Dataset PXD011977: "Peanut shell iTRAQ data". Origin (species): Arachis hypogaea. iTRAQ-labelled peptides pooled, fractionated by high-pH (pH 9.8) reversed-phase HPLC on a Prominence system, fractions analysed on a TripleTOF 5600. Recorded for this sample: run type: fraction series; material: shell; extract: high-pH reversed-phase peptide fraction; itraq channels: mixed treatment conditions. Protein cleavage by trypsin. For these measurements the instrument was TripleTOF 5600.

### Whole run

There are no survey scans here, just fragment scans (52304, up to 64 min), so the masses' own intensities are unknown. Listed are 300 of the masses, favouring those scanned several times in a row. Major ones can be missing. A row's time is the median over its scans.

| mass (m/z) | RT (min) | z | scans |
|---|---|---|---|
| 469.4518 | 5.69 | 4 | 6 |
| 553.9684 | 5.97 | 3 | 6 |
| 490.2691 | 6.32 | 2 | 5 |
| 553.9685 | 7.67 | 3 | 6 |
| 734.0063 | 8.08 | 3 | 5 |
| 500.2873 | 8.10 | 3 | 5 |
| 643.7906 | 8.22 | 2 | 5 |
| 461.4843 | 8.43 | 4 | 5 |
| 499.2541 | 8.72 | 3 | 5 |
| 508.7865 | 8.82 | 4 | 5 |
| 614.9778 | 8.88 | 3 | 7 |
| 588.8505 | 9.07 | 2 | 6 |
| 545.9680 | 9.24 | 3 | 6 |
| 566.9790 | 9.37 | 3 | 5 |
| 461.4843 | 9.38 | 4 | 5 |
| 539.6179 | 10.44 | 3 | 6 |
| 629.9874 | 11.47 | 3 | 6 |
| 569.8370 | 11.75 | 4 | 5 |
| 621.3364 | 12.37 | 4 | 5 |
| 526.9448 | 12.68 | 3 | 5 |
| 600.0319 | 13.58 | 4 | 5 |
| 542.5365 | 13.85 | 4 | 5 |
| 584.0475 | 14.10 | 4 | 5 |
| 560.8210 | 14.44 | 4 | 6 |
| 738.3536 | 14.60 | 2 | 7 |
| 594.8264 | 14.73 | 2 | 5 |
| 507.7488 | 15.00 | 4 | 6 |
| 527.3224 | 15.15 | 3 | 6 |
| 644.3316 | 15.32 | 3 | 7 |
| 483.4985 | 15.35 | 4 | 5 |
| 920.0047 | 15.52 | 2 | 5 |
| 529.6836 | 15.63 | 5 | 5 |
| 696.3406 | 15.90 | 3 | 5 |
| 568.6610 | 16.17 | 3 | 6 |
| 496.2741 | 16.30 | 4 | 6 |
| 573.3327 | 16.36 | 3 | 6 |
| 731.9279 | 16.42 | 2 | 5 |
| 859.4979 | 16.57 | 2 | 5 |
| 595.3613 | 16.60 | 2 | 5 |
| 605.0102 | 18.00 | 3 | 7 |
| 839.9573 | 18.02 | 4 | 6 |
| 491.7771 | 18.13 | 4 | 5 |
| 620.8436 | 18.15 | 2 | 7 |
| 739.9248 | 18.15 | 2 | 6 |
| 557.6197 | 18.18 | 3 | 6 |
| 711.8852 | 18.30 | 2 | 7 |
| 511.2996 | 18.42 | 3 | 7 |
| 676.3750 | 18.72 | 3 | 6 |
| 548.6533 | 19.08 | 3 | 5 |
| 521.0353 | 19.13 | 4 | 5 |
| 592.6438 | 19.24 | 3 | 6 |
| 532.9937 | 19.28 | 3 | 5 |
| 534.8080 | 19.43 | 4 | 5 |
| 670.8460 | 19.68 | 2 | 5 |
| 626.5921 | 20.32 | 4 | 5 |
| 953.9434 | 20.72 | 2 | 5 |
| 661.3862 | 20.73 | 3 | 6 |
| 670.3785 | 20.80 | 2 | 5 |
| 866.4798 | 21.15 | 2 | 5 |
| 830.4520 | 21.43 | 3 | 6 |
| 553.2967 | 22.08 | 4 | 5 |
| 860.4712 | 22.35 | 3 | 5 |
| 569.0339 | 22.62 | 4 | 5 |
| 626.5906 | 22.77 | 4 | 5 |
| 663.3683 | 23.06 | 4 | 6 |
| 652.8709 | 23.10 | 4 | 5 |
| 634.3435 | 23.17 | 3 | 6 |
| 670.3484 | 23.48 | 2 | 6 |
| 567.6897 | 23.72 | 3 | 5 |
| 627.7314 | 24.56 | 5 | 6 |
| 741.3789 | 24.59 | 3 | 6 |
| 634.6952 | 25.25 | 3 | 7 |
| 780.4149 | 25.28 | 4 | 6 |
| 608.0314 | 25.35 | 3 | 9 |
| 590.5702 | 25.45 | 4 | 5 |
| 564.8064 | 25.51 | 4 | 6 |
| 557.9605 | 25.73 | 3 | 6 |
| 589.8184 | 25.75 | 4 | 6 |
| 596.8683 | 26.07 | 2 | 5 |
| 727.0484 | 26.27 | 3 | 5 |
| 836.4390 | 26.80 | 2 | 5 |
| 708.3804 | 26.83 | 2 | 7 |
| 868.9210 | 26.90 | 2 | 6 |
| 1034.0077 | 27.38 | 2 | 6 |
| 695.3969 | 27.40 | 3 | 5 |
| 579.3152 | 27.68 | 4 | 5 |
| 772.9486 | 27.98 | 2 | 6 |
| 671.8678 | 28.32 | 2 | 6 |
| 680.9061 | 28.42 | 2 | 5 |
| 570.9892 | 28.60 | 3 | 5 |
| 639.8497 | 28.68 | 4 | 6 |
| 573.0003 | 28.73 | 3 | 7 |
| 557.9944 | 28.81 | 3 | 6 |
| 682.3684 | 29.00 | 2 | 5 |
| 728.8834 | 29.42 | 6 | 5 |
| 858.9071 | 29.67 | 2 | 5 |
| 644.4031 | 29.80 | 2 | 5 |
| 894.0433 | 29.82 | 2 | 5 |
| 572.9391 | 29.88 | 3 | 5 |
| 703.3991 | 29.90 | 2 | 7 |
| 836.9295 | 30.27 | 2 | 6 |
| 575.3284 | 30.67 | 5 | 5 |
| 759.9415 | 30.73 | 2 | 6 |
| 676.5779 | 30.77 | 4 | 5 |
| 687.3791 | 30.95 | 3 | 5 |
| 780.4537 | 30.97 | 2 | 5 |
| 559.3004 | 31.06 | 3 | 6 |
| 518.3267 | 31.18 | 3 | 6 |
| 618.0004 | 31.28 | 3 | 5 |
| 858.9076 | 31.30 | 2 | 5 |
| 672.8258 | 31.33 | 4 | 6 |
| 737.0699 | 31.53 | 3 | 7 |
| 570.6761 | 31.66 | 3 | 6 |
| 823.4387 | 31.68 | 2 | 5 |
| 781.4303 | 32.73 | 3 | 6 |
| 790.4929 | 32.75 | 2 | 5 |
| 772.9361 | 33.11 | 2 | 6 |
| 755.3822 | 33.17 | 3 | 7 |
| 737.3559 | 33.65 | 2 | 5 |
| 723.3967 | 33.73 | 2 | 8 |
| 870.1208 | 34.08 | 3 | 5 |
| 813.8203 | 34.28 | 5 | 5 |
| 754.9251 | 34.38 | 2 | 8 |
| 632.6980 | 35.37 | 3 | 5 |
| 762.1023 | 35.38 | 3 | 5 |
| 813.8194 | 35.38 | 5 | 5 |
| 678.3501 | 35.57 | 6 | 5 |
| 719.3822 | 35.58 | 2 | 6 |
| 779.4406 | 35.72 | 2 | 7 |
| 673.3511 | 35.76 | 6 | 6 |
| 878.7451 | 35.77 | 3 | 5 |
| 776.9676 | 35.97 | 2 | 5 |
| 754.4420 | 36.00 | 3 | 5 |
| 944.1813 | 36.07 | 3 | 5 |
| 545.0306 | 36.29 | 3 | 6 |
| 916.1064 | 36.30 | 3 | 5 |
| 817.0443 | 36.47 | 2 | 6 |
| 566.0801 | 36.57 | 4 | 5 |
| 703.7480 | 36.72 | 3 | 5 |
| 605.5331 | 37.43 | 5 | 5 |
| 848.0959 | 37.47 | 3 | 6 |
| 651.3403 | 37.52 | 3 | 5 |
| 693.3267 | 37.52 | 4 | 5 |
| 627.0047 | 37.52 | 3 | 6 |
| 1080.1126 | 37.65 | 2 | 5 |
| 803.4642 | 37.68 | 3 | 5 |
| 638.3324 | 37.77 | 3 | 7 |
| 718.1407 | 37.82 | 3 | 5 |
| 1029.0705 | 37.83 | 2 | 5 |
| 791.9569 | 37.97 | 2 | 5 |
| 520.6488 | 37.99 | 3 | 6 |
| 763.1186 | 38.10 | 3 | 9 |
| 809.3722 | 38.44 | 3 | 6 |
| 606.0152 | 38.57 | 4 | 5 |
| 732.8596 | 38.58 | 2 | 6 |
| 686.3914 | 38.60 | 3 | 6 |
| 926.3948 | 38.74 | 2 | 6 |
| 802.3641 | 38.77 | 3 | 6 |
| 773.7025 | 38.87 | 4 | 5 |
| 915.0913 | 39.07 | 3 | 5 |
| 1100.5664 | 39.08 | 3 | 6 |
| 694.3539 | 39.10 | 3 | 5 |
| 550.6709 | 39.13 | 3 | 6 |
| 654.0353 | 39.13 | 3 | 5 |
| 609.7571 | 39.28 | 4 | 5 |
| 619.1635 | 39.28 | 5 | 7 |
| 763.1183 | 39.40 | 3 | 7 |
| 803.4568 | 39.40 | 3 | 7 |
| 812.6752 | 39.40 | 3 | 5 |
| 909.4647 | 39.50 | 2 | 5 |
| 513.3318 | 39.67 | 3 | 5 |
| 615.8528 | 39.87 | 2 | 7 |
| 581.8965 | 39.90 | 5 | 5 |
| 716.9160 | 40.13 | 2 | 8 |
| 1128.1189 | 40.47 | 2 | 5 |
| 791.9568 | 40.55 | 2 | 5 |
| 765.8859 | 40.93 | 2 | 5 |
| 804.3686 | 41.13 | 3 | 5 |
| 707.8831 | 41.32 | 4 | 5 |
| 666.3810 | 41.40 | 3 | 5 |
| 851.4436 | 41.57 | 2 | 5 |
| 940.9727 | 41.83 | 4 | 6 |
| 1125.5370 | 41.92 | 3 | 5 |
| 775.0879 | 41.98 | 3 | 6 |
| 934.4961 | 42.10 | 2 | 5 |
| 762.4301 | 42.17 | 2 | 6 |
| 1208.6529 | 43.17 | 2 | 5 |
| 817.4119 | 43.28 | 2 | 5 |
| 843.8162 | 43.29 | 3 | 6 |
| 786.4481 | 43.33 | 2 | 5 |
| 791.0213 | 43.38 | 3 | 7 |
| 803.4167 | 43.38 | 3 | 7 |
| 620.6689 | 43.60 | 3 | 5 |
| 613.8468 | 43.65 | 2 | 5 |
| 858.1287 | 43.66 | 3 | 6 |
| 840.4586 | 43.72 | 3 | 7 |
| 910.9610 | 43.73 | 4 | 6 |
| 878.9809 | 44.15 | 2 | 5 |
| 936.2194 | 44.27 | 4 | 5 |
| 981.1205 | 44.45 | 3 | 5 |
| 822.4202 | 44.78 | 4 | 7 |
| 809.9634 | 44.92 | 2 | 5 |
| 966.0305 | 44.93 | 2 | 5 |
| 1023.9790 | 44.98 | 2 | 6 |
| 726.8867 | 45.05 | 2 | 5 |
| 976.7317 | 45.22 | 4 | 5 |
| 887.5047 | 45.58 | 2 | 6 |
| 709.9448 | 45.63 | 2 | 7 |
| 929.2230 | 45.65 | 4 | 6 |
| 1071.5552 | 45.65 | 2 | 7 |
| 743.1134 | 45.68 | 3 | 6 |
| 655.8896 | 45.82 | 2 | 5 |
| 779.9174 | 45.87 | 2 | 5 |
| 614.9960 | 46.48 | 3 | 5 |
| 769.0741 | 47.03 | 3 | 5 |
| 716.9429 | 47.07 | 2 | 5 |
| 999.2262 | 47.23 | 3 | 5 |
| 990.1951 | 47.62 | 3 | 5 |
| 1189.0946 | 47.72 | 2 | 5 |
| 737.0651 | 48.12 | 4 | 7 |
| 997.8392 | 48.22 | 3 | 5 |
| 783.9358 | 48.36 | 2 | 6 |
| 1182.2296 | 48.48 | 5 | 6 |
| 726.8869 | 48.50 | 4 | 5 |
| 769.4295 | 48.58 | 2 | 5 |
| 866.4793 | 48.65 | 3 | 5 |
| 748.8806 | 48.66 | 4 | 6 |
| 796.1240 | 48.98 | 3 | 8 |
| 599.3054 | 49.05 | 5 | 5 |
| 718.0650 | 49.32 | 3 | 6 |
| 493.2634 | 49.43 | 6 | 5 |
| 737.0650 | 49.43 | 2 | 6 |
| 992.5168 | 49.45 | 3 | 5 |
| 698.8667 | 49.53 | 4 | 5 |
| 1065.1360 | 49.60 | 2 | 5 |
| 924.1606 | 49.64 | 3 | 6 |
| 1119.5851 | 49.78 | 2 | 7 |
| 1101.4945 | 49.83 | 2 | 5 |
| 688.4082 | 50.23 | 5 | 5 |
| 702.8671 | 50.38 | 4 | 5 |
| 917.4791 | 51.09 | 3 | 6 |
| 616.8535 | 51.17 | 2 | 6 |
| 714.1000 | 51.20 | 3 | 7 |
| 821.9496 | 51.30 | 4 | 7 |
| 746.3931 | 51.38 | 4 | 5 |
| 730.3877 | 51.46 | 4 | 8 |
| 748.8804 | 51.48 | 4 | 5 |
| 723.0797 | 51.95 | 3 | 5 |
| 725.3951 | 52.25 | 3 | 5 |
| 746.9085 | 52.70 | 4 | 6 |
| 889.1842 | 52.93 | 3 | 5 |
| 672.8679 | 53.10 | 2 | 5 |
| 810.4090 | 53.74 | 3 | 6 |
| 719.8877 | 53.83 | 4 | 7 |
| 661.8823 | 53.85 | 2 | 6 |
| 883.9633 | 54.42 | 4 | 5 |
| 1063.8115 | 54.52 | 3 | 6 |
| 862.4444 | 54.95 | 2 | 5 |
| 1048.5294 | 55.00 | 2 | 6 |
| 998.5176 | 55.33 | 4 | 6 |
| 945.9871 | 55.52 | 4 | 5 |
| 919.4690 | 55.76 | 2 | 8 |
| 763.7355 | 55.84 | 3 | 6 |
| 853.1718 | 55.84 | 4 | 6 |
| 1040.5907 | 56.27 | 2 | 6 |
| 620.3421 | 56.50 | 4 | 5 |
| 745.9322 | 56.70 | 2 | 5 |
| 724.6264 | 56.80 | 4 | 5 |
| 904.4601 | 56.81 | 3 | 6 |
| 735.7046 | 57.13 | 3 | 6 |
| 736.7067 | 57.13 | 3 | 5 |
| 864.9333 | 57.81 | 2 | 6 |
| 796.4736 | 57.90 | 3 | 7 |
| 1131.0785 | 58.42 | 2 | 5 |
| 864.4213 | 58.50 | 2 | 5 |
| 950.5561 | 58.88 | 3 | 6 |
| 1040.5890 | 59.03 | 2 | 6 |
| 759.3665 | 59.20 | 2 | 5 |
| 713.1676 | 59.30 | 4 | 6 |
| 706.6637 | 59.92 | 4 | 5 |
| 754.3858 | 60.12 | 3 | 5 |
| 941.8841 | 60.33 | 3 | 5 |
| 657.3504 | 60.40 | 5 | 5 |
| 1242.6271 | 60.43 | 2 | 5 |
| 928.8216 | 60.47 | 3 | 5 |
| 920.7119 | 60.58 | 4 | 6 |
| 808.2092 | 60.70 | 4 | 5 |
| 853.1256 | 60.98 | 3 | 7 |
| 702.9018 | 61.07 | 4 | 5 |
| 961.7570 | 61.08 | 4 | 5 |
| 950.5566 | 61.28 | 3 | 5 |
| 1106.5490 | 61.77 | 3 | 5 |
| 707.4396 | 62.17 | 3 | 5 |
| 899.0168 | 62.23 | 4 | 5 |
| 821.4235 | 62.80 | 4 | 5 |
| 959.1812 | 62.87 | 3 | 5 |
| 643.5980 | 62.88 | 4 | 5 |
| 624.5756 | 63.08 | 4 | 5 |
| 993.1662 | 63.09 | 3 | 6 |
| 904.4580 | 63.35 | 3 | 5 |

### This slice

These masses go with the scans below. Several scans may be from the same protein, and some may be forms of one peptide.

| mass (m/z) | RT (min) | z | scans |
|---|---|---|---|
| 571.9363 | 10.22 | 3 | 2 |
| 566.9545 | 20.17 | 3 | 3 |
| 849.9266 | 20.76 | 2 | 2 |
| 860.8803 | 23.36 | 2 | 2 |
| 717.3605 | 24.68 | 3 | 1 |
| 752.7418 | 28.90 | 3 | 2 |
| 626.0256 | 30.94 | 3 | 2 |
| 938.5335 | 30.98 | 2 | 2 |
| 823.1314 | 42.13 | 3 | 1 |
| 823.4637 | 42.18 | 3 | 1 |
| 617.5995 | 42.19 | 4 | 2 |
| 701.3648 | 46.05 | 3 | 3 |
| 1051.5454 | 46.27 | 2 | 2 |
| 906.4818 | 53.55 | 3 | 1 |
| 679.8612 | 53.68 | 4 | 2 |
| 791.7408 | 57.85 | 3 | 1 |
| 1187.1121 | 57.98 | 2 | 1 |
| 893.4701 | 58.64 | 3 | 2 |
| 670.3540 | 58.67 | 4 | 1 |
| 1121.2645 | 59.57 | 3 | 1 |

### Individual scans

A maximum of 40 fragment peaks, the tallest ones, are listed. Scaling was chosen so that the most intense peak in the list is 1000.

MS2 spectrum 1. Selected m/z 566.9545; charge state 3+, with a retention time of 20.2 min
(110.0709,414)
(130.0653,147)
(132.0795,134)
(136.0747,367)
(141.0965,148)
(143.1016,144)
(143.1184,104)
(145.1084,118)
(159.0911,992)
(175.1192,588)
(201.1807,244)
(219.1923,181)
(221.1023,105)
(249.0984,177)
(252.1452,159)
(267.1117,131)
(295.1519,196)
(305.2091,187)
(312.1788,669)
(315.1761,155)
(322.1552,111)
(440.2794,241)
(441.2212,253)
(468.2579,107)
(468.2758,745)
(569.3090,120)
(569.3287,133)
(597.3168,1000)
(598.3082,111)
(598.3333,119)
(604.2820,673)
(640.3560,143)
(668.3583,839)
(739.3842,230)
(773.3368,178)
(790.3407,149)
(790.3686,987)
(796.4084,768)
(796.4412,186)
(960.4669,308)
Leading candidate: [iTRAQ8plex]-YEAAGIWYEHR
Chance of being right: 99%
Labelled peaks: 110.0709 H immonium; 136.0747 Y immonium; 159.0911 W immonium; 175.1192 y1; 295.1519 y2-NH3; 312.1788 y2; 440.2794 a1; 441.2212 y3; 468.2758 b1; 569.3287 a2; 597.3168 b2; 604.2820 y4; 640.3560 a3; 668.3583 b3; 739.3842 b4; 773.3368 y5-NH3; 790.3686 y5; 796.4084 b5; 960.4669 y7

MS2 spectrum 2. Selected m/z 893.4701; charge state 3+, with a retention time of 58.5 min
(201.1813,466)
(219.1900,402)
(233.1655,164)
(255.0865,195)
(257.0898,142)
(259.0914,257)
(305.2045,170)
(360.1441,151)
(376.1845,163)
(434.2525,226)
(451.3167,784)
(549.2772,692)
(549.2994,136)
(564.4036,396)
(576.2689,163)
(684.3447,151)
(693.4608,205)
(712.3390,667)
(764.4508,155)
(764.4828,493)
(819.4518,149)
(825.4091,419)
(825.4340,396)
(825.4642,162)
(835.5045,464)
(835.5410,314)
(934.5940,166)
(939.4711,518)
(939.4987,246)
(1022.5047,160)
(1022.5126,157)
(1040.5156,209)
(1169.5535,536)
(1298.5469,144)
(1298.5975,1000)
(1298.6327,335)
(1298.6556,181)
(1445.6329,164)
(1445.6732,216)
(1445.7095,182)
Leading candidate: [iTRAQ8plex]-EN[Deamidated]YLNTEEFIDAVAAELK[iTRAQ8plex]
Chance of being right: 99%
Labelled peaks: 259.0914 int EE; 376.1845 int FID; 434.2525 b1; 451.3167 y1; 549.2772 b2; 564.4036 y2; 684.3447 a3; 712.3390 b3; 764.4828 y4; 825.4340 b4; 835.5045 y5; 934.5940 y6; 939.4711 b5; 1022.5126 b6-H2O; 1040.5156 b6; 1169.5535 b7; 1298.5975 b8; 1445.6732 b9

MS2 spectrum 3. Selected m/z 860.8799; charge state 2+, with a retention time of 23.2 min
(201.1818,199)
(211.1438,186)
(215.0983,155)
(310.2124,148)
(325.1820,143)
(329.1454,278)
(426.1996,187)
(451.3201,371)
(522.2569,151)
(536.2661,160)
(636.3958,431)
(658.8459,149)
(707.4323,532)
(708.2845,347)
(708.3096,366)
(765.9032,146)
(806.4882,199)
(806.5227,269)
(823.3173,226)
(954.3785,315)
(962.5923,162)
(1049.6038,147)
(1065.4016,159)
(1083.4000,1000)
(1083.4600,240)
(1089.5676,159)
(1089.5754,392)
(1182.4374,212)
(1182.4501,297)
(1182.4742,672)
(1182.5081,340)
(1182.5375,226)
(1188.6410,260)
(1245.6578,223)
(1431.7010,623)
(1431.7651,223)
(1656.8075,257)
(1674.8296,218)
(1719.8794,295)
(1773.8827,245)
Leading candidate: VDNPIVEMDGDEMTR
Chance of being right: 99%
Labelled peaks: 310.2124 int PIV; 329.1454 b3; 426.1996 b4; 522.2569 b5-NH3; 708.3096 y6; 823.3173 y7; 954.3785 y8; 1065.4016 y9-H2O; 1083.4000 y9; 1182.4742 y10

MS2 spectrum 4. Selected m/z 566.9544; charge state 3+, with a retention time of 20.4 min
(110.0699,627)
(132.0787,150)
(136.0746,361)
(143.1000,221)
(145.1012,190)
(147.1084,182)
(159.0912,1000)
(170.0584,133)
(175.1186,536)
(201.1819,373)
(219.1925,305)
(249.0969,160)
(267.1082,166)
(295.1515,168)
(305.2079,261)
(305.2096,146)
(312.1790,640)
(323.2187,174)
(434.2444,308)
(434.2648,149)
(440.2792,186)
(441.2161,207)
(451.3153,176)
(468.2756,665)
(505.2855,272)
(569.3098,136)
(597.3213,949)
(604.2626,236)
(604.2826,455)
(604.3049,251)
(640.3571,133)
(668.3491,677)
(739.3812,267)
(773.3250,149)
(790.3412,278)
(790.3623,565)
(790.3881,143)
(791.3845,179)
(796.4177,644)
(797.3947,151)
The same precursor as scan 1 and at about the same time. Shared peaks include that scan's b3, b4, b5, y1, y2, y3, y4 and y5.
Leading candidate: [iTRAQ8plex]-YEAAGIWYEHR
Chance of being right: 99%
Labelled peaks: 110.0699 H immonium; 136.0746 Y immonium; 159.0912 W immonium; 175.1186 y1; 249.0969 int EH-H2O; 267.1082 int EH; 295.1515 y2-NH3; 305.2096 whole tag; 312.1790 y2; 440.2792 a1; 441.2161 y3; 468.2756 b1; 597.3213 b2; 604.2826 y4; 640.3571 a3; 668.3491 b3; 739.3812 b4; 773.3250 y5-NH3; 790.3623 y5; 796.4177 b5

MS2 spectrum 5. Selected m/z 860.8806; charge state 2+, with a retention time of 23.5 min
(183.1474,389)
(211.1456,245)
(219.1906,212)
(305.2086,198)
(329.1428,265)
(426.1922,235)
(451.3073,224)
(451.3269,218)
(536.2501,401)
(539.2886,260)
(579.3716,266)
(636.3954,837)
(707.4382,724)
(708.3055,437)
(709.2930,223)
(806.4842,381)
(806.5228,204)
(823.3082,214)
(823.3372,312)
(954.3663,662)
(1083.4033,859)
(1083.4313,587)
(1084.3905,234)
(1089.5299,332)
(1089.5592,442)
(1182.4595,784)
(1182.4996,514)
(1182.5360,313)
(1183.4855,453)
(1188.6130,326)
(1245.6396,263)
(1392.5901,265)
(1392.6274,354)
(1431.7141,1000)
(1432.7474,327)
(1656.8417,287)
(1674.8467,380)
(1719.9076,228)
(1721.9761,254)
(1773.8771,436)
The same precursor as scan 3 and at about the same time. Recurring here: that scan's b3, b4, y6, y8, y9 and y10.
Leading candidate: VDNPIVEMDGDEMTR
Chance of being right: 99%
Labelled peaks: 329.1428 b3; 426.1922 b4; 536.2501 y4; 539.2886 b5; 708.3055 y6; 823.3372 y7; 954.3663 y8; 1083.4033 y9; 1182.4595 y10; 1392.6274 y12

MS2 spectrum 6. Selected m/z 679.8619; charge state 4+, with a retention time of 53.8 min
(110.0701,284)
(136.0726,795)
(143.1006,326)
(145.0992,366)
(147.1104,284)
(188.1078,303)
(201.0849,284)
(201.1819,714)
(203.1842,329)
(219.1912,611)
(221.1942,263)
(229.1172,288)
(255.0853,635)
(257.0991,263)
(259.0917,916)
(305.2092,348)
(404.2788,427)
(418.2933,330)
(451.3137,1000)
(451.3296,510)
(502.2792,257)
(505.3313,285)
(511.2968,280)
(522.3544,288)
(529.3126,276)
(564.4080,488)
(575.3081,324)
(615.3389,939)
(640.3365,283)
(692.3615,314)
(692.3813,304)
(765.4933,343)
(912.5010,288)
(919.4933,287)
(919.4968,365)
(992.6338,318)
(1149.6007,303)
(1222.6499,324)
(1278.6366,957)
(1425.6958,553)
Leading candidate: [iTRAQ8plex]-SHYLNTEEFIDAVAEELK[iTRAQ8plex]
Chance of being right: 90%
Labelled peaks: 110.0701 H immonium; 451.3137 y1; 511.2968 b2-H2O; 529.3126 b2; 564.4080 y2; 692.3615 b3; 919.4933 b5; 1149.6007 b7; 1278.6366 b8; 1425.6958 b9

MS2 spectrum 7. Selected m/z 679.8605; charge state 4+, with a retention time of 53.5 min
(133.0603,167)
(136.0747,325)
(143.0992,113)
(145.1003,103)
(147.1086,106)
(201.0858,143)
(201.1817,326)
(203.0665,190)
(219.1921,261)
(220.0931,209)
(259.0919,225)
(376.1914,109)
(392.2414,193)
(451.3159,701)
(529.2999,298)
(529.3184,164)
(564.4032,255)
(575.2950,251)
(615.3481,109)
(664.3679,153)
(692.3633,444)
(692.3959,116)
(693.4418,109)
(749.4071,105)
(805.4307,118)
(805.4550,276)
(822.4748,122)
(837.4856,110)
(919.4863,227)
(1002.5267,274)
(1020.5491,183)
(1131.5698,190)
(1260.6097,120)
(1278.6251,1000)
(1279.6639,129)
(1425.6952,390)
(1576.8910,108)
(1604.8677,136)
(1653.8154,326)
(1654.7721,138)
The same precursor as scan 6 and at about the same time. The peaks in common include scan 6's b2, b3, b5, b8, b9, y1 and y2.
Leading candidate: [iTRAQ8plex]-SHYLNTEEFIDAVAEELK[iTRAQ8plex]
Chance of being right: 99%
Labelled peaks: 136.0747 Y immonium; 201.0858 int AE; 259.0919 int EE; 392.2414 b1; 451.3159 y1; 529.2999 b2; 564.4032 y2; 575.2950 b7^2+; 664.3679 a3; 692.3633 b3; 693.4418 y3; 805.4550 b4; 822.4748 y4; 919.4863 b5; 1002.5267 b6-H2O; 1020.5491 b6; 1131.5698 b7-H2O; 1260.6097 b8-H2O; 1278.6251 b8; 1425.6952 b9; 1653.8154 b11

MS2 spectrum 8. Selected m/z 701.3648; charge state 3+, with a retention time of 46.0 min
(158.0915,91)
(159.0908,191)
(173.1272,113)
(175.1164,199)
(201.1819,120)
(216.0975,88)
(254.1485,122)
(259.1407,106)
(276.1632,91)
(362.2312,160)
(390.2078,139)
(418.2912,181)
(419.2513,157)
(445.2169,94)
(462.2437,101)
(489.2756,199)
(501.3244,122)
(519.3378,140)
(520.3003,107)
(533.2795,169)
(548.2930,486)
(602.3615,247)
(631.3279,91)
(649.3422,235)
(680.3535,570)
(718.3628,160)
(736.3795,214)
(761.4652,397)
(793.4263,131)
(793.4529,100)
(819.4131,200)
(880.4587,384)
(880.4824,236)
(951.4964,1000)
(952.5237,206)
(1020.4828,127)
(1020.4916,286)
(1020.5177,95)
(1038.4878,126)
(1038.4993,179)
Leading candidate: [iTRAQ8plex]-GGETSTNSIASIFAWTR
Chance of being right: 99%
Labelled peaks: 158.0915 y1-NH3; 159.0908 W immonium; 175.1164 y1; 216.0975 int TN; 259.1407 y2-NH3; 276.1632 y2; 362.2312 b1; 419.2513 b2; 445.2169 y3-NH3; 462.2437 y3; 520.3003 a3; 533.2795 y4; 548.2930 b3; 631.3279 b4-H2O; 649.3422 b4; 680.3535 y5; 718.3628 b5-H2O; 736.3795 b5; 793.4263 y6; 819.4131 b6-H2O; 880.4587 y7; 951.4964 y8; 1020.4916 b8-H2O; 1038.4993 b8
Likely co-fragmented peptide: [iTRAQ8plex]-LTLEPAAGGEQTTLEADVVLVSAGR, charge 4, m/z 701.13; its peaks: 390.2078 y4; 489.2756 y5; 519.3378 b2; 602.3615 y6; 761.4652 b4

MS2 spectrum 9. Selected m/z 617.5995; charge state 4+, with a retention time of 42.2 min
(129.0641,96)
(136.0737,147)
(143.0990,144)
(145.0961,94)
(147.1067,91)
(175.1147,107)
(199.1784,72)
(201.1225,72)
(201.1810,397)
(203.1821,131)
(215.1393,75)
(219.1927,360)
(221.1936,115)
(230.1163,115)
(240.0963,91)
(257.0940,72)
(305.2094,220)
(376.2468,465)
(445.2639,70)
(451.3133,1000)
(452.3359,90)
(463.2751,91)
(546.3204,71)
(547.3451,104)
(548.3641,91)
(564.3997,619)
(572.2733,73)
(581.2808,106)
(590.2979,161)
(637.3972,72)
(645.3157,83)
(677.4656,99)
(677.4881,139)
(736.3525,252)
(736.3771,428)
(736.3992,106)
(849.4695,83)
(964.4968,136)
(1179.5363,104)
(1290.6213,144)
Leading candidate: [iTRAQ8plex]-ASTGDLDNTQIIEQILK[iTRAQ8plex]
Chance of being right: 99%
Labelled peaks: 305.2094 whole tag; 376.2468 b1; 445.2639 b2-H2O; 451.3133 y1; 463.2751 b2; 546.3204 b3-H2O; 564.3997 y2; 677.4881 y3; 736.3771 b5; 849.4695 b6; 964.4968 b7; 1290.6213 b10-NH3

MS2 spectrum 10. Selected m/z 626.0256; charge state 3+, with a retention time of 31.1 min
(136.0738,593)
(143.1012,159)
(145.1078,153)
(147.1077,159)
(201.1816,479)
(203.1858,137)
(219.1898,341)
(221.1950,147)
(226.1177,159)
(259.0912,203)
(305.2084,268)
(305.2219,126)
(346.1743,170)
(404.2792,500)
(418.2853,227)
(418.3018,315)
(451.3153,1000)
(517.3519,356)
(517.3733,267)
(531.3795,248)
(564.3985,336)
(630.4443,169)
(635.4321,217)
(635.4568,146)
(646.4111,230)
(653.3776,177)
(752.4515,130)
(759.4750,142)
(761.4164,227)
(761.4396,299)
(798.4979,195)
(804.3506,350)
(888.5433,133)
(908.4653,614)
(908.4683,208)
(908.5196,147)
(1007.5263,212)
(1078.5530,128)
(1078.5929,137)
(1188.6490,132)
Leading candidate: [iTRAQ8plex]-LIDDM[Oxidation]VAYALK[iTRAQ8plex]
Chance of being right: 99%
Labelled peaks: 136.0738 Y immonium; 418.3018 b1; 451.3153 y1; 531.3795 b2; 564.3985 y2; 635.4321 y3; 646.4111 b3; 761.4396 b4; 798.4979 y4; 908.4683 b5; 1007.5263 b6; 1078.5929 b7

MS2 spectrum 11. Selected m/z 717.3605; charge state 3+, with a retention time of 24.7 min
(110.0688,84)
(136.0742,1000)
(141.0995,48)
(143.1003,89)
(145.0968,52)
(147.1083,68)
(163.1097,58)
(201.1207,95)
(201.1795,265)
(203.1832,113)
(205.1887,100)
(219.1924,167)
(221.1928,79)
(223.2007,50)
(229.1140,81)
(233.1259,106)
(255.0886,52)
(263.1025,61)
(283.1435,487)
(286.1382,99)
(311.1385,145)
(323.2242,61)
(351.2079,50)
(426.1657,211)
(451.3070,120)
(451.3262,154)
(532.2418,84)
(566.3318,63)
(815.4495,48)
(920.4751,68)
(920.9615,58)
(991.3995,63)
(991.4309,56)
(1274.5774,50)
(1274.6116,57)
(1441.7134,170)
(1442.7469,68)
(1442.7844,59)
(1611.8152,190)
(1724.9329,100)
Leading candidate: YFDLGLPYRDQTDDK[iTRAQ8plex]
Chance of being right: 60%
Labelled peaks: 136.0742 Y immonium; 263.1025 int FD; 283.1435 a2; 286.1382 int DLG; 311.1385 b2; 426.1657 b3; 451.3262 y1; 920.4751 y13^2+; 1441.7134 y9; 1611.8152 y11; 1724.9329 y12

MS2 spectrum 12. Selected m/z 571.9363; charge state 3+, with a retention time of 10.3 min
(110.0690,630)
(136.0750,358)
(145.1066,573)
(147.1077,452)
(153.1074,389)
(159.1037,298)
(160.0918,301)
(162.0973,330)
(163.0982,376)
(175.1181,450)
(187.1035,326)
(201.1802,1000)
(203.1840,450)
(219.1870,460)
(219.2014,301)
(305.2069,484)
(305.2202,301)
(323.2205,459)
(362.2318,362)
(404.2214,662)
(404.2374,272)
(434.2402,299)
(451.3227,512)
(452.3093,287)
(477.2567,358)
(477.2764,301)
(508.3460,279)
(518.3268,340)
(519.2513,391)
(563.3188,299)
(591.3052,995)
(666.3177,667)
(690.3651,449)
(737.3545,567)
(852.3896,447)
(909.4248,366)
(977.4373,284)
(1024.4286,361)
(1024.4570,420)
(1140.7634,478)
Leading candidate: [iTRAQ8plex]-GDNVN[Deamidated]GDAFDAASR
Chance of being right: 90%
Labelled peaks: 175.1181 y1; 362.2318 b1; 404.2214 y4; 477.2567 b2; 519.2513 y5; 563.3188 a3; 591.3052 b3; 666.3177 y6; 690.3651 b4; 737.3545 y7; 852.3896 y8; 977.4373 b7; 1024.4286 y10

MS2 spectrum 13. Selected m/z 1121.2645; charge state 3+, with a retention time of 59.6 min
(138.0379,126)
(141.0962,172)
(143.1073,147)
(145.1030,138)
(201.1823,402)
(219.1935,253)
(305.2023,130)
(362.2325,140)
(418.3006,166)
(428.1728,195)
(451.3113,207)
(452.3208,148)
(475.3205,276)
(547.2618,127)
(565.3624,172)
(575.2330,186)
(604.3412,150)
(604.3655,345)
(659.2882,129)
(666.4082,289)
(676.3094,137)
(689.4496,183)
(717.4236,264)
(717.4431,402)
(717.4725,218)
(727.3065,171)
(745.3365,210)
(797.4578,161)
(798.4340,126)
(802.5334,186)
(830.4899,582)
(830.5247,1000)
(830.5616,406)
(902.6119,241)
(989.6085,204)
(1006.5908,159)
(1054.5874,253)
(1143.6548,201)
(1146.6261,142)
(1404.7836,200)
Leading candidate: [iTRAQ8plex]-GLELIPSENFTSVSVMEAVGSIMTNK[iTRAQ8plex]
Chance of being right: 90%
Labelled peaks: 362.2325 b1; 451.3113 y1; 475.3205 b2; 565.3624 y2; 604.3412 y9-NH3^2+; 604.3655 b3; 666.4082 y3; 689.4496 a4; 717.4431 b4; 797.4578 y4; 802.5334 a5; 830.5247 b5; 1054.5874 y7; 1143.6548 b8; 1404.7836 b10

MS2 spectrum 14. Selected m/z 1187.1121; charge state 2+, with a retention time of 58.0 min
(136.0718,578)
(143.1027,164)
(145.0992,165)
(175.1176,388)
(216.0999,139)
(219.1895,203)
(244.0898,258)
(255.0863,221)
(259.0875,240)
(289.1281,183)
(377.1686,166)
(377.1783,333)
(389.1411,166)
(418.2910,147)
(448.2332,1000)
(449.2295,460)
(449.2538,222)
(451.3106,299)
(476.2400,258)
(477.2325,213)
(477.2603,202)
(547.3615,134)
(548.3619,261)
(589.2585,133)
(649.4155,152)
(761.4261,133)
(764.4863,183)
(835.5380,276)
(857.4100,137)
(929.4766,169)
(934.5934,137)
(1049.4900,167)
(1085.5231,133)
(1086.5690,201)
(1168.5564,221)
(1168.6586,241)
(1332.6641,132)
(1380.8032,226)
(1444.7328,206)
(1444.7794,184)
Compared with scan 2, the neutral mass is about 305.18 Da lighter. Shared peaks include scan 2's y1, y4 and y6.
Leading candidate: ENYLNTEEFIDAVAAELK[iTRAQ8plex]
Chance of being right: 50%
Labelled peaks: 216.0999 a2; 244.0898 b2; 389.1411 b3-H2O; 451.3106 y1; 764.4863 y4; 934.5934 y6; 1380.8032 y10

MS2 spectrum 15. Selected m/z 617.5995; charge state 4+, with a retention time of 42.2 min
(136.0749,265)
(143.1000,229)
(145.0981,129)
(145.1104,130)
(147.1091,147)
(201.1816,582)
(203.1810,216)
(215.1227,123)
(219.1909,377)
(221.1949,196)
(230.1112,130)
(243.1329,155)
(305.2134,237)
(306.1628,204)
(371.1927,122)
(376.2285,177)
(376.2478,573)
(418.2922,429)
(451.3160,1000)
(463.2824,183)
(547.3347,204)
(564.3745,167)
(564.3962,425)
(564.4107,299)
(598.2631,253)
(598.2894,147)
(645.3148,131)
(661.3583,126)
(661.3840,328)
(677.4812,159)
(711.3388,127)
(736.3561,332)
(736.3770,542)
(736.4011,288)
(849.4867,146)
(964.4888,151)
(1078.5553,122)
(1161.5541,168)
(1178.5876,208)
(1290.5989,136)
The same precursor as scan 9 and at about the same time. The peaks in common include that scan's b1, b2, b5, b7, y1, y2 and y3.
Leading candidate: [iTRAQ8plex]-ASTGDLDNTQIIEQILK[iTRAQ8plex]
Chance of being right: 90%
Labelled peaks: 305.2134 whole tag; 371.1927 int IEQ; 376.2478 b1; 451.3160 y1; 463.2824 b2; 564.3962 y2; 677.4812 y3; 736.3770 b5; 964.4888 b7; 1161.5541 b9-H2O; 1290.5989 b10-NH3

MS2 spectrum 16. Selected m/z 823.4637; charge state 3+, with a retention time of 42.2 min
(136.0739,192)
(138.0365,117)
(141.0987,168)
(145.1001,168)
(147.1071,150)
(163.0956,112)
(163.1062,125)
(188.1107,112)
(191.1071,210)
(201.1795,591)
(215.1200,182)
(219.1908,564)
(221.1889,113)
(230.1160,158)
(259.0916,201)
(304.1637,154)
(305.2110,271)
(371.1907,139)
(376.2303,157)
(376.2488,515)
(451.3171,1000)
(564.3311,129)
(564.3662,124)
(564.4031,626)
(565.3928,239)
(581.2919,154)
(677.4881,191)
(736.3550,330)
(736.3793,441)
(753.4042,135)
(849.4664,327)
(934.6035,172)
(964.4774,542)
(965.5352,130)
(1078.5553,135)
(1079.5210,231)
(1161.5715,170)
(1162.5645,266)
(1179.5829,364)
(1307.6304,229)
Leading candidate: [iTRAQ8plex]-ASTGDLDNTQIIEQILK[iTRAQ8plex] with an M+1 precursor
Chance of being right: 95%
Labelled peaks: 230.1160 int TQ; 305.2110 whole tag; 371.1907 int IEQ; 376.2488 b1; 451.3171 y1; 564.3311 b3; 564.4031 y2; 677.4881 y3; 736.3793 b5; 849.4664 b6; 934.6035 y5; 964.4774 b7; 1161.5715 b9-H2O; 1162.5645 b9-NH3; 1179.5829 b9; 1307.6304 b10

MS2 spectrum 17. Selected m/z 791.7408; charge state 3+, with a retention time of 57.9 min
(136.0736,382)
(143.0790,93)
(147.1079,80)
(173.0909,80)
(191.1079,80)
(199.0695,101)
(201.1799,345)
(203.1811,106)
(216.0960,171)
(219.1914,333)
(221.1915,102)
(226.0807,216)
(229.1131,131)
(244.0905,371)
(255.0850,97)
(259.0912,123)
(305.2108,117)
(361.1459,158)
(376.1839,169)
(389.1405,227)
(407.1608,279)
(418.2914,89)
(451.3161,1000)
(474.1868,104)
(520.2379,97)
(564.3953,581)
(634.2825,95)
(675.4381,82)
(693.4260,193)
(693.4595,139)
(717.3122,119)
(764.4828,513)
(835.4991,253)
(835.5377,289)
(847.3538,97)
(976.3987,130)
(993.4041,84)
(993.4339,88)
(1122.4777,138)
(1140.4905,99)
Relative to scan 2, this peptide measures about 305.19 Da lighter. The peaks in common include that scan's y1, y2 and y4. Moved by the same mass: that scan's b2 to 244.0905, b3 to 407.1608, b4 to 520.2379, b5 to 634.2825, b8 to 993.4041.
Leading candidate: ENYLNTEEFIDAVAAELK[iTRAQ8plex]
Chance of being right: 99%
Labelled peaks: 136.0736 Y immonium; 216.0960 a2; 226.0807 b2-H2O; 244.0905 b2; 259.0912 int EE; 305.2108 whole tag; 376.1839 int FID; 389.1405 b3-H2O; 407.1608 b3; 451.3161 y1; 520.2379 b4; 564.3953 y2; 634.2825 b5; 675.4381 y3-H2O; 717.3122 b6-H2O; 764.4828 y4; 847.3538 b7-NH3; 976.3987 b8-NH3; 993.4041 b8; 1122.4777 b9-H2O; 1140.4905 b9

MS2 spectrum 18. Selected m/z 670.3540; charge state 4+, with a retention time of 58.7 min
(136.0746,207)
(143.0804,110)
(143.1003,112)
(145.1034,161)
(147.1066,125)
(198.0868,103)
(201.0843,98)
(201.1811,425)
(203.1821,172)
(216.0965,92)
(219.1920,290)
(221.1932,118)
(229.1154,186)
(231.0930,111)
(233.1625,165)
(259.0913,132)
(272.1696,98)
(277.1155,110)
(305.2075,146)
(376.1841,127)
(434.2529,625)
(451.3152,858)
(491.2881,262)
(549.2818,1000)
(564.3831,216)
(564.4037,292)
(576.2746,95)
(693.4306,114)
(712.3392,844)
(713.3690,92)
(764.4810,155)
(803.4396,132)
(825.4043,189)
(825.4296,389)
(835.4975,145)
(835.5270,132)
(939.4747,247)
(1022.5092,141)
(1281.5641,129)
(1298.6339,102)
Same neutral mass as scan 2, at another charge and at about the same time. The peaks in common include scan 2's b1, b2, b3, b4, b5, y1, y2 and y4.
Leading candidate: [iTRAQ8plex]-EN[Deamidated]YLNTEEFIDAVAAELK[iTRAQ8plex]
Chance of being right: 99%
Labelled peaks: 136.0746 Y immonium; 143.0804 int AA; 198.0868 int NT-H2O; 216.0965 int NT; 259.0913 int EE; 277.1155 int EF; 376.1841 int FID; 434.2529 b1; 451.3152 y1; 549.2818 b2; 564.4037 y2; 712.3392 b3; 764.4810 y4; 825.4296 b4; 835.5270 y5; 939.4747 b5; 1022.5092 b6-H2O; 1281.5641 b8-NH3

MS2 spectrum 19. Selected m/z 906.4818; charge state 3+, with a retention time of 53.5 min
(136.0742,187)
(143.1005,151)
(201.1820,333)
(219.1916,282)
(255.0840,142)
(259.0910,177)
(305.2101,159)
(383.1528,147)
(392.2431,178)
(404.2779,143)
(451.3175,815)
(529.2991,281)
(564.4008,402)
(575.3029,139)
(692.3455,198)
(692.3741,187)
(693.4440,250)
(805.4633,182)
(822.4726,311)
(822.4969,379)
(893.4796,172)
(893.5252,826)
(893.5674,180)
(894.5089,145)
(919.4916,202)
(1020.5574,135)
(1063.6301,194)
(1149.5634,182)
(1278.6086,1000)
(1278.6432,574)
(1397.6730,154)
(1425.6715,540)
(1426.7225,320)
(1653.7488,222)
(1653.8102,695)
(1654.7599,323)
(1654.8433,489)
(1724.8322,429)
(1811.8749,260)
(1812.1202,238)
Leading candidate: [iTRAQ8plex]-SHYLNTEEFIDAVAEELK[iTRAQ8plex] with an M+1 precursor
Chance of being right: 99%
Labelled peaks: 136.0742 Y immonium; 259.0910 int EE; 305.2101 whole tag; 392.2431 b1; 451.3175 y1; 529.2991 b2; 564.4008 y2; 575.3029 b7^2+; 692.3741 b3; 693.4440 y3; 805.4633 b4; 822.4969 y4; 893.5252 y5; 919.4916 b5; 1020.5574 b6; 1063.6301 y7; 1149.5634 b7; 1278.6432 b8; 1425.6715 b9; 1653.8102 b11; 1724.8322 b12

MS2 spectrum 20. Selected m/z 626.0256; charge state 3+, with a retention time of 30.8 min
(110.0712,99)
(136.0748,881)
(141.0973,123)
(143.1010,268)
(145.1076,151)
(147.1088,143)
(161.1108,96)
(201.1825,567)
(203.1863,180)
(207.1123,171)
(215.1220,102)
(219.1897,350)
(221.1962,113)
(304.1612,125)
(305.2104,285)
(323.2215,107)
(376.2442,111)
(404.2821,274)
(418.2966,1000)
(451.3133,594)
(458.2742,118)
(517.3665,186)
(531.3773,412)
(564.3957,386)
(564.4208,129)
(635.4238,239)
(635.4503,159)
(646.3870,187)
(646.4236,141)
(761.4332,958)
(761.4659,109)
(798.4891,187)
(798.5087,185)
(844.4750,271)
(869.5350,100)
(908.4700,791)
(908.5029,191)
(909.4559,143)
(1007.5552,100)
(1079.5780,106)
Same precursor as scan 10 and at about the same time. Recurring here: scan 10's b1, b2, b4, b5, y1, y2 and y4.
Leading candidate: [iTRAQ8plex]-LIDDM[Oxidation]VAYALK[iTRAQ8plex]
Chance of being right: 99%
Labelled peaks: 136.0748 Y immonium; 305.2104 whole tag; 418.2966 b1; 451.3133 y1; 531.3773 b2; 564.3957 y2; 635.4503 y3; 761.4332 b4; 798.5087 y4; 844.4750 b5-CH4SO; 869.5350 y5; 908.4700 b5; 1007.5552 b6

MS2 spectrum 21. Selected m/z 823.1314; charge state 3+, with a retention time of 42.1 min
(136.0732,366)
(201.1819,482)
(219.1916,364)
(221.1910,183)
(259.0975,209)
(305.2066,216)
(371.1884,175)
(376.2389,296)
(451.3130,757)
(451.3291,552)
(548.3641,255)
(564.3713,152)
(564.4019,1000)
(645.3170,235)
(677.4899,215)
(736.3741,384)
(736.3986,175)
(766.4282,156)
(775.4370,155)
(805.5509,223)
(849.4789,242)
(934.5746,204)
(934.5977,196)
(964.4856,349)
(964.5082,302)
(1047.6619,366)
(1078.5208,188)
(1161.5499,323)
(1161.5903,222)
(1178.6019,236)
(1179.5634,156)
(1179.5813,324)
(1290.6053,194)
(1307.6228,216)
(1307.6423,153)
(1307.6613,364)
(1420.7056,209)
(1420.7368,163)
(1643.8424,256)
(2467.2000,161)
The same neutral mass as scan 9, in a different charge state and at about the same time. Shared peaks include scan 9's b5, b6, b7, y1, y2 and y3.
Leading candidate: [iTRAQ8plex]-ASTGDLDNTQIIEQILK[iTRAQ8plex]
Chance of being right: 99%
Labelled peaks: 451.3130 y1; 564.4019 y2; 677.4899 y3; 736.3741 b5; 805.5509 y4; 849.4789 b6; 934.5977 y5; 964.4856 b7; 1047.6619 y6; 1078.5208 b8; 1161.5499 b9-H2O; 1179.5813 b9; 1290.6053 b10-NH3; 1307.6423 b10; 1420.7368 b11

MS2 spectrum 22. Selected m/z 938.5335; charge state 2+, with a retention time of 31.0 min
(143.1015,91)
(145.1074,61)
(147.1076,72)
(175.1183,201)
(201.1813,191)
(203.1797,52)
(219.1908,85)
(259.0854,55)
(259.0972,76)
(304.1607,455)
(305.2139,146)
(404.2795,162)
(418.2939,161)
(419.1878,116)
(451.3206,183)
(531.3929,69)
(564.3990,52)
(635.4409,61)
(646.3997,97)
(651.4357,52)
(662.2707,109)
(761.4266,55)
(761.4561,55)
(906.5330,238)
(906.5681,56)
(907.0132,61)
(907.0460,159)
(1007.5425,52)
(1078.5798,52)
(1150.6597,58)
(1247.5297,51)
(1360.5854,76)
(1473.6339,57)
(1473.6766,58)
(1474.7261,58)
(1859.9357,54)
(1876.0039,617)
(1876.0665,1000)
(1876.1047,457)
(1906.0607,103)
Same neutral mass as scan 10, in a different charge state and at about the same time. Shared peaks include scan 10's b1, b3, b4, b6, b7, y1, y2 and y3.
Leading candidate: [iTRAQ8plex]-LIDDM[Oxidation]VAYALK[iTRAQ8plex]
Chance of being right: 90%
Labelled peaks: 305.2139 whole tag; 418.2939 b1; 451.3206 y1; 564.3990 y2; 635.4409 y3; 646.3997 b3; 761.4266 b4; 906.5330 parent-CH4SO^2+; 1007.5425 b6; 1078.5798 b7; 1876.0665 parent

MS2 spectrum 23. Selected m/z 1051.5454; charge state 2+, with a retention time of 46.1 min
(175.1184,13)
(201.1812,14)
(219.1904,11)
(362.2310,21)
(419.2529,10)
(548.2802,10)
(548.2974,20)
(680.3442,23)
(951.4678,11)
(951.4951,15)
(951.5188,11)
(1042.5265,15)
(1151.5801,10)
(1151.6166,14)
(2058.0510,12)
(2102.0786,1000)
The same neutral mass as scan 8, in a different charge state and at about the same time. Recurring here: that scan's b1, b2, b3, y1, y5 and y8.
Leading candidate: [iTRAQ8plex]-GGETSTNSIASIFAWTR
Chance of being right: 90%
Labelled peaks: 175.1184 y1; 362.2310 b1; 419.2529 b2; 548.2974 b3; 680.3442 y5; 951.4678 b7; 951.4951 y8; 1042.5265 parent-H2O^2+; 1151.5801 b9; 1151.6166 y10; 2102.0786 parent

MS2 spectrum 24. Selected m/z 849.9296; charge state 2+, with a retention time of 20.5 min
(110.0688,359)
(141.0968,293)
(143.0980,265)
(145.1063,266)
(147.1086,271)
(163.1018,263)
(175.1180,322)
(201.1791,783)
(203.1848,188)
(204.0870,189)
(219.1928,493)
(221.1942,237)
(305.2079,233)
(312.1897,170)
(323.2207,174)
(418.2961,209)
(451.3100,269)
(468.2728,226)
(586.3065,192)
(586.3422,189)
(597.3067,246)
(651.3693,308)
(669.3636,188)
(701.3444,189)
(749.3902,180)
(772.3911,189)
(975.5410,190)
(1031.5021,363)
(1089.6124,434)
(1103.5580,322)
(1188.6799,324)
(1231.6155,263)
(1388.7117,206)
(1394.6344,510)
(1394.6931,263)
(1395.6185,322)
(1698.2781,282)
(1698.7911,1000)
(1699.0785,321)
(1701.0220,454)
Same neutral mass as scan 1, in a different charge state and at about the same time. Shared peaks include scan 1's b1, b2 and y1.
Leading candidate: [iTRAQ8plex]-YEAAGIWYEHR
Chance of being right: 90%
Labelled peaks: 110.0688 H immonium; 175.1180 y1; 468.2728 b1; 597.3067 b2; 1031.5021 y8

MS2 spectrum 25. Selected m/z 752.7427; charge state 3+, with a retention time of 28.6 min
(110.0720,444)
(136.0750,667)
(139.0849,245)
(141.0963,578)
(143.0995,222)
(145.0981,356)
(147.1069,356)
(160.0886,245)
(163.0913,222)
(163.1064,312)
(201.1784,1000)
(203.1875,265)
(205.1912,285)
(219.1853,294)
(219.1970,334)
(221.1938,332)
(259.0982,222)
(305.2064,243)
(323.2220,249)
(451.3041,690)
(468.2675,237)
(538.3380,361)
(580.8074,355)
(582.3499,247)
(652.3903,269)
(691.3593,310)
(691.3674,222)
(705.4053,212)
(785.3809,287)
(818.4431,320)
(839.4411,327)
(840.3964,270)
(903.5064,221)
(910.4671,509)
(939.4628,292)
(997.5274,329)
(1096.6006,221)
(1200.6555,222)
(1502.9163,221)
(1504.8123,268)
Leading candidate: [iTRAQ8plex]-YSETVLYSTSELQK[iTRAQ8plex]
Chance of being right: 35%
Runners-up: [iTRAQ8plex]-RDDQILNVLVTYTASSR with an M+1 precursor (confidence 15%)
The evidence is split between these peptides.
Labelled peaks, assuming the first: 136.0750 Y immonium; 468.2675 b1; 1096.6006 y7

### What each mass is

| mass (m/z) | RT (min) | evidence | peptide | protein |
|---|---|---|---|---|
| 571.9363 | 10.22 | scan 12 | [iTRAQ8plex]-GDNVN[Deamidated]GDAFDAASR | Phospho-2-dehydro-3-deoxyheptonate aldolase (A0A445BAL3) |
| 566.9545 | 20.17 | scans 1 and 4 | [iTRAQ8plex]-YEAAGIWYEHR | Isocitrate dehydrogenase [NADP] (A0A444YCA5) |
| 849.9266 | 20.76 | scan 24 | [iTRAQ8plex]-YEAAGIWYEHR | Isocitrate dehydrogenase [NADP] (A0A444YCA5) |
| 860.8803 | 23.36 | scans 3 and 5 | VDNPIVEMDGDEMTR | Isocitrate dehydrogenase [NADP] (A0A444YCA5) |
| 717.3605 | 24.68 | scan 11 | YFDLGLPYRDQTDDK[iTRAQ8plex] (uncertain) | Isocitrate dehydrogenase [NADP] (A0A444YCA5), if the peptide is right |
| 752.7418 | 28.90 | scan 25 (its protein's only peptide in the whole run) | [iTRAQ8plex]-YSETVLYSTSELQK[iTRAQ8plex] (only a guess) | 1,3-beta-glucan synthase (A0A445DWY8), if the peptide is right (rests on one peptide) |
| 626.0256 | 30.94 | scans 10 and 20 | [iTRAQ8plex]-LIDDM[Oxidation]VAYALK[iTRAQ8plex] | Isocitrate dehydrogenase [NADP] (A0A444YCA5) |
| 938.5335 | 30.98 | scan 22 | [iTRAQ8plex]-LIDDM[Oxidation]VAYALK[iTRAQ8plex] | Isocitrate dehydrogenase [NADP] (A0A444YCA5) |
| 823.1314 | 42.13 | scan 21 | [iTRAQ8plex]-ASTGDLDNTQIIEQILK[iTRAQ8plex] | Serine hydroxymethyltransferase (A0A444WW04) |
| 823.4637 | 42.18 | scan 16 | [iTRAQ8plex]-ASTGDLDNTQIIEQILK[iTRAQ8plex] with an M+1 precursor | Serine hydroxymethyltransferase (A0A444WW04) |
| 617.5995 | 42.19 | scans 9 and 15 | [iTRAQ8plex]-ASTGDLDNTQIIEQILK[iTRAQ8plex] | Serine hydroxymethyltransferase (A0A444WW04) |
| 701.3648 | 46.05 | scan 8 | [iTRAQ8plex]-GGETSTNSIASIFAWTR | Isocitrate dehydrogenase [NADP] (A0A444YCA5) |
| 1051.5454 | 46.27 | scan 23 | [iTRAQ8plex]-GGETSTNSIASIFAWTR | Isocitrate dehydrogenase [NADP] (A0A444YCA5) |
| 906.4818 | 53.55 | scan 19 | [iTRAQ8plex]-SHYLNTEEFIDAVAEELK[iTRAQ8plex] with an M+1 precursor | a variant or close relative of Isocitrate dehydrogenase [NADP] (A0A444YCA5) |
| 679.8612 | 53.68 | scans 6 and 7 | [iTRAQ8plex]-SHYLNTEEFIDAVAEELK[iTRAQ8plex] | a variant or close relative of Isocitrate dehydrogenase [NADP] (A0A444YCA5) |
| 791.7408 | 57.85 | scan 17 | ENYLNTEEFIDAVAAELK[iTRAQ8plex] | Isocitrate dehydrogenase [NADP] (A0A444YCA5) |
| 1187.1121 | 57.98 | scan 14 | ENYLNTEEFIDAVAAELK[iTRAQ8plex] (uncertain) | Isocitrate dehydrogenase [NADP] (A0A444YCA5), if the peptide is right |
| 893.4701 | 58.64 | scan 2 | [iTRAQ8plex]-EN[Deamidated]YLNTEEFIDAVAAELK[iTRAQ8plex] | Isocitrate dehydrogenase [NADP] (A0A444YCA5) |
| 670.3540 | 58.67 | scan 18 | [iTRAQ8plex]-EN[Deamidated]YLNTEEFIDAVAAELK[iTRAQ8plex] | Isocitrate dehydrogenase [NADP] (A0A444YCA5) |
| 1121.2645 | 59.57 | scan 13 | [iTRAQ8plex]-GLELIPSENFTSVSVMEAVGSIMTNK[iTRAQ8plex] | Serine hydroxymethyltransferase (A0A444WW04) |

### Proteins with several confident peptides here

- Scans 1, 2, 3, 4, 5, 6, 7, 8, 10, 17, 18, 19, 20, 22, 23 and 24: 6 peptides of Isocitrate dehydrogenase [NADP] (Ahy_A07g032256, A0A444YCA5) or of its close relatives. Scans 11 and 14 may belong here too.
- Scans 9, 13, 15, 16 and 21: 2 peptides of Serine hydroxymethyltransferase (Ahy_Scaffold1g107467, A0A444WW04). These scans cover residues 70-95 and 786-802 of its 1232 residues.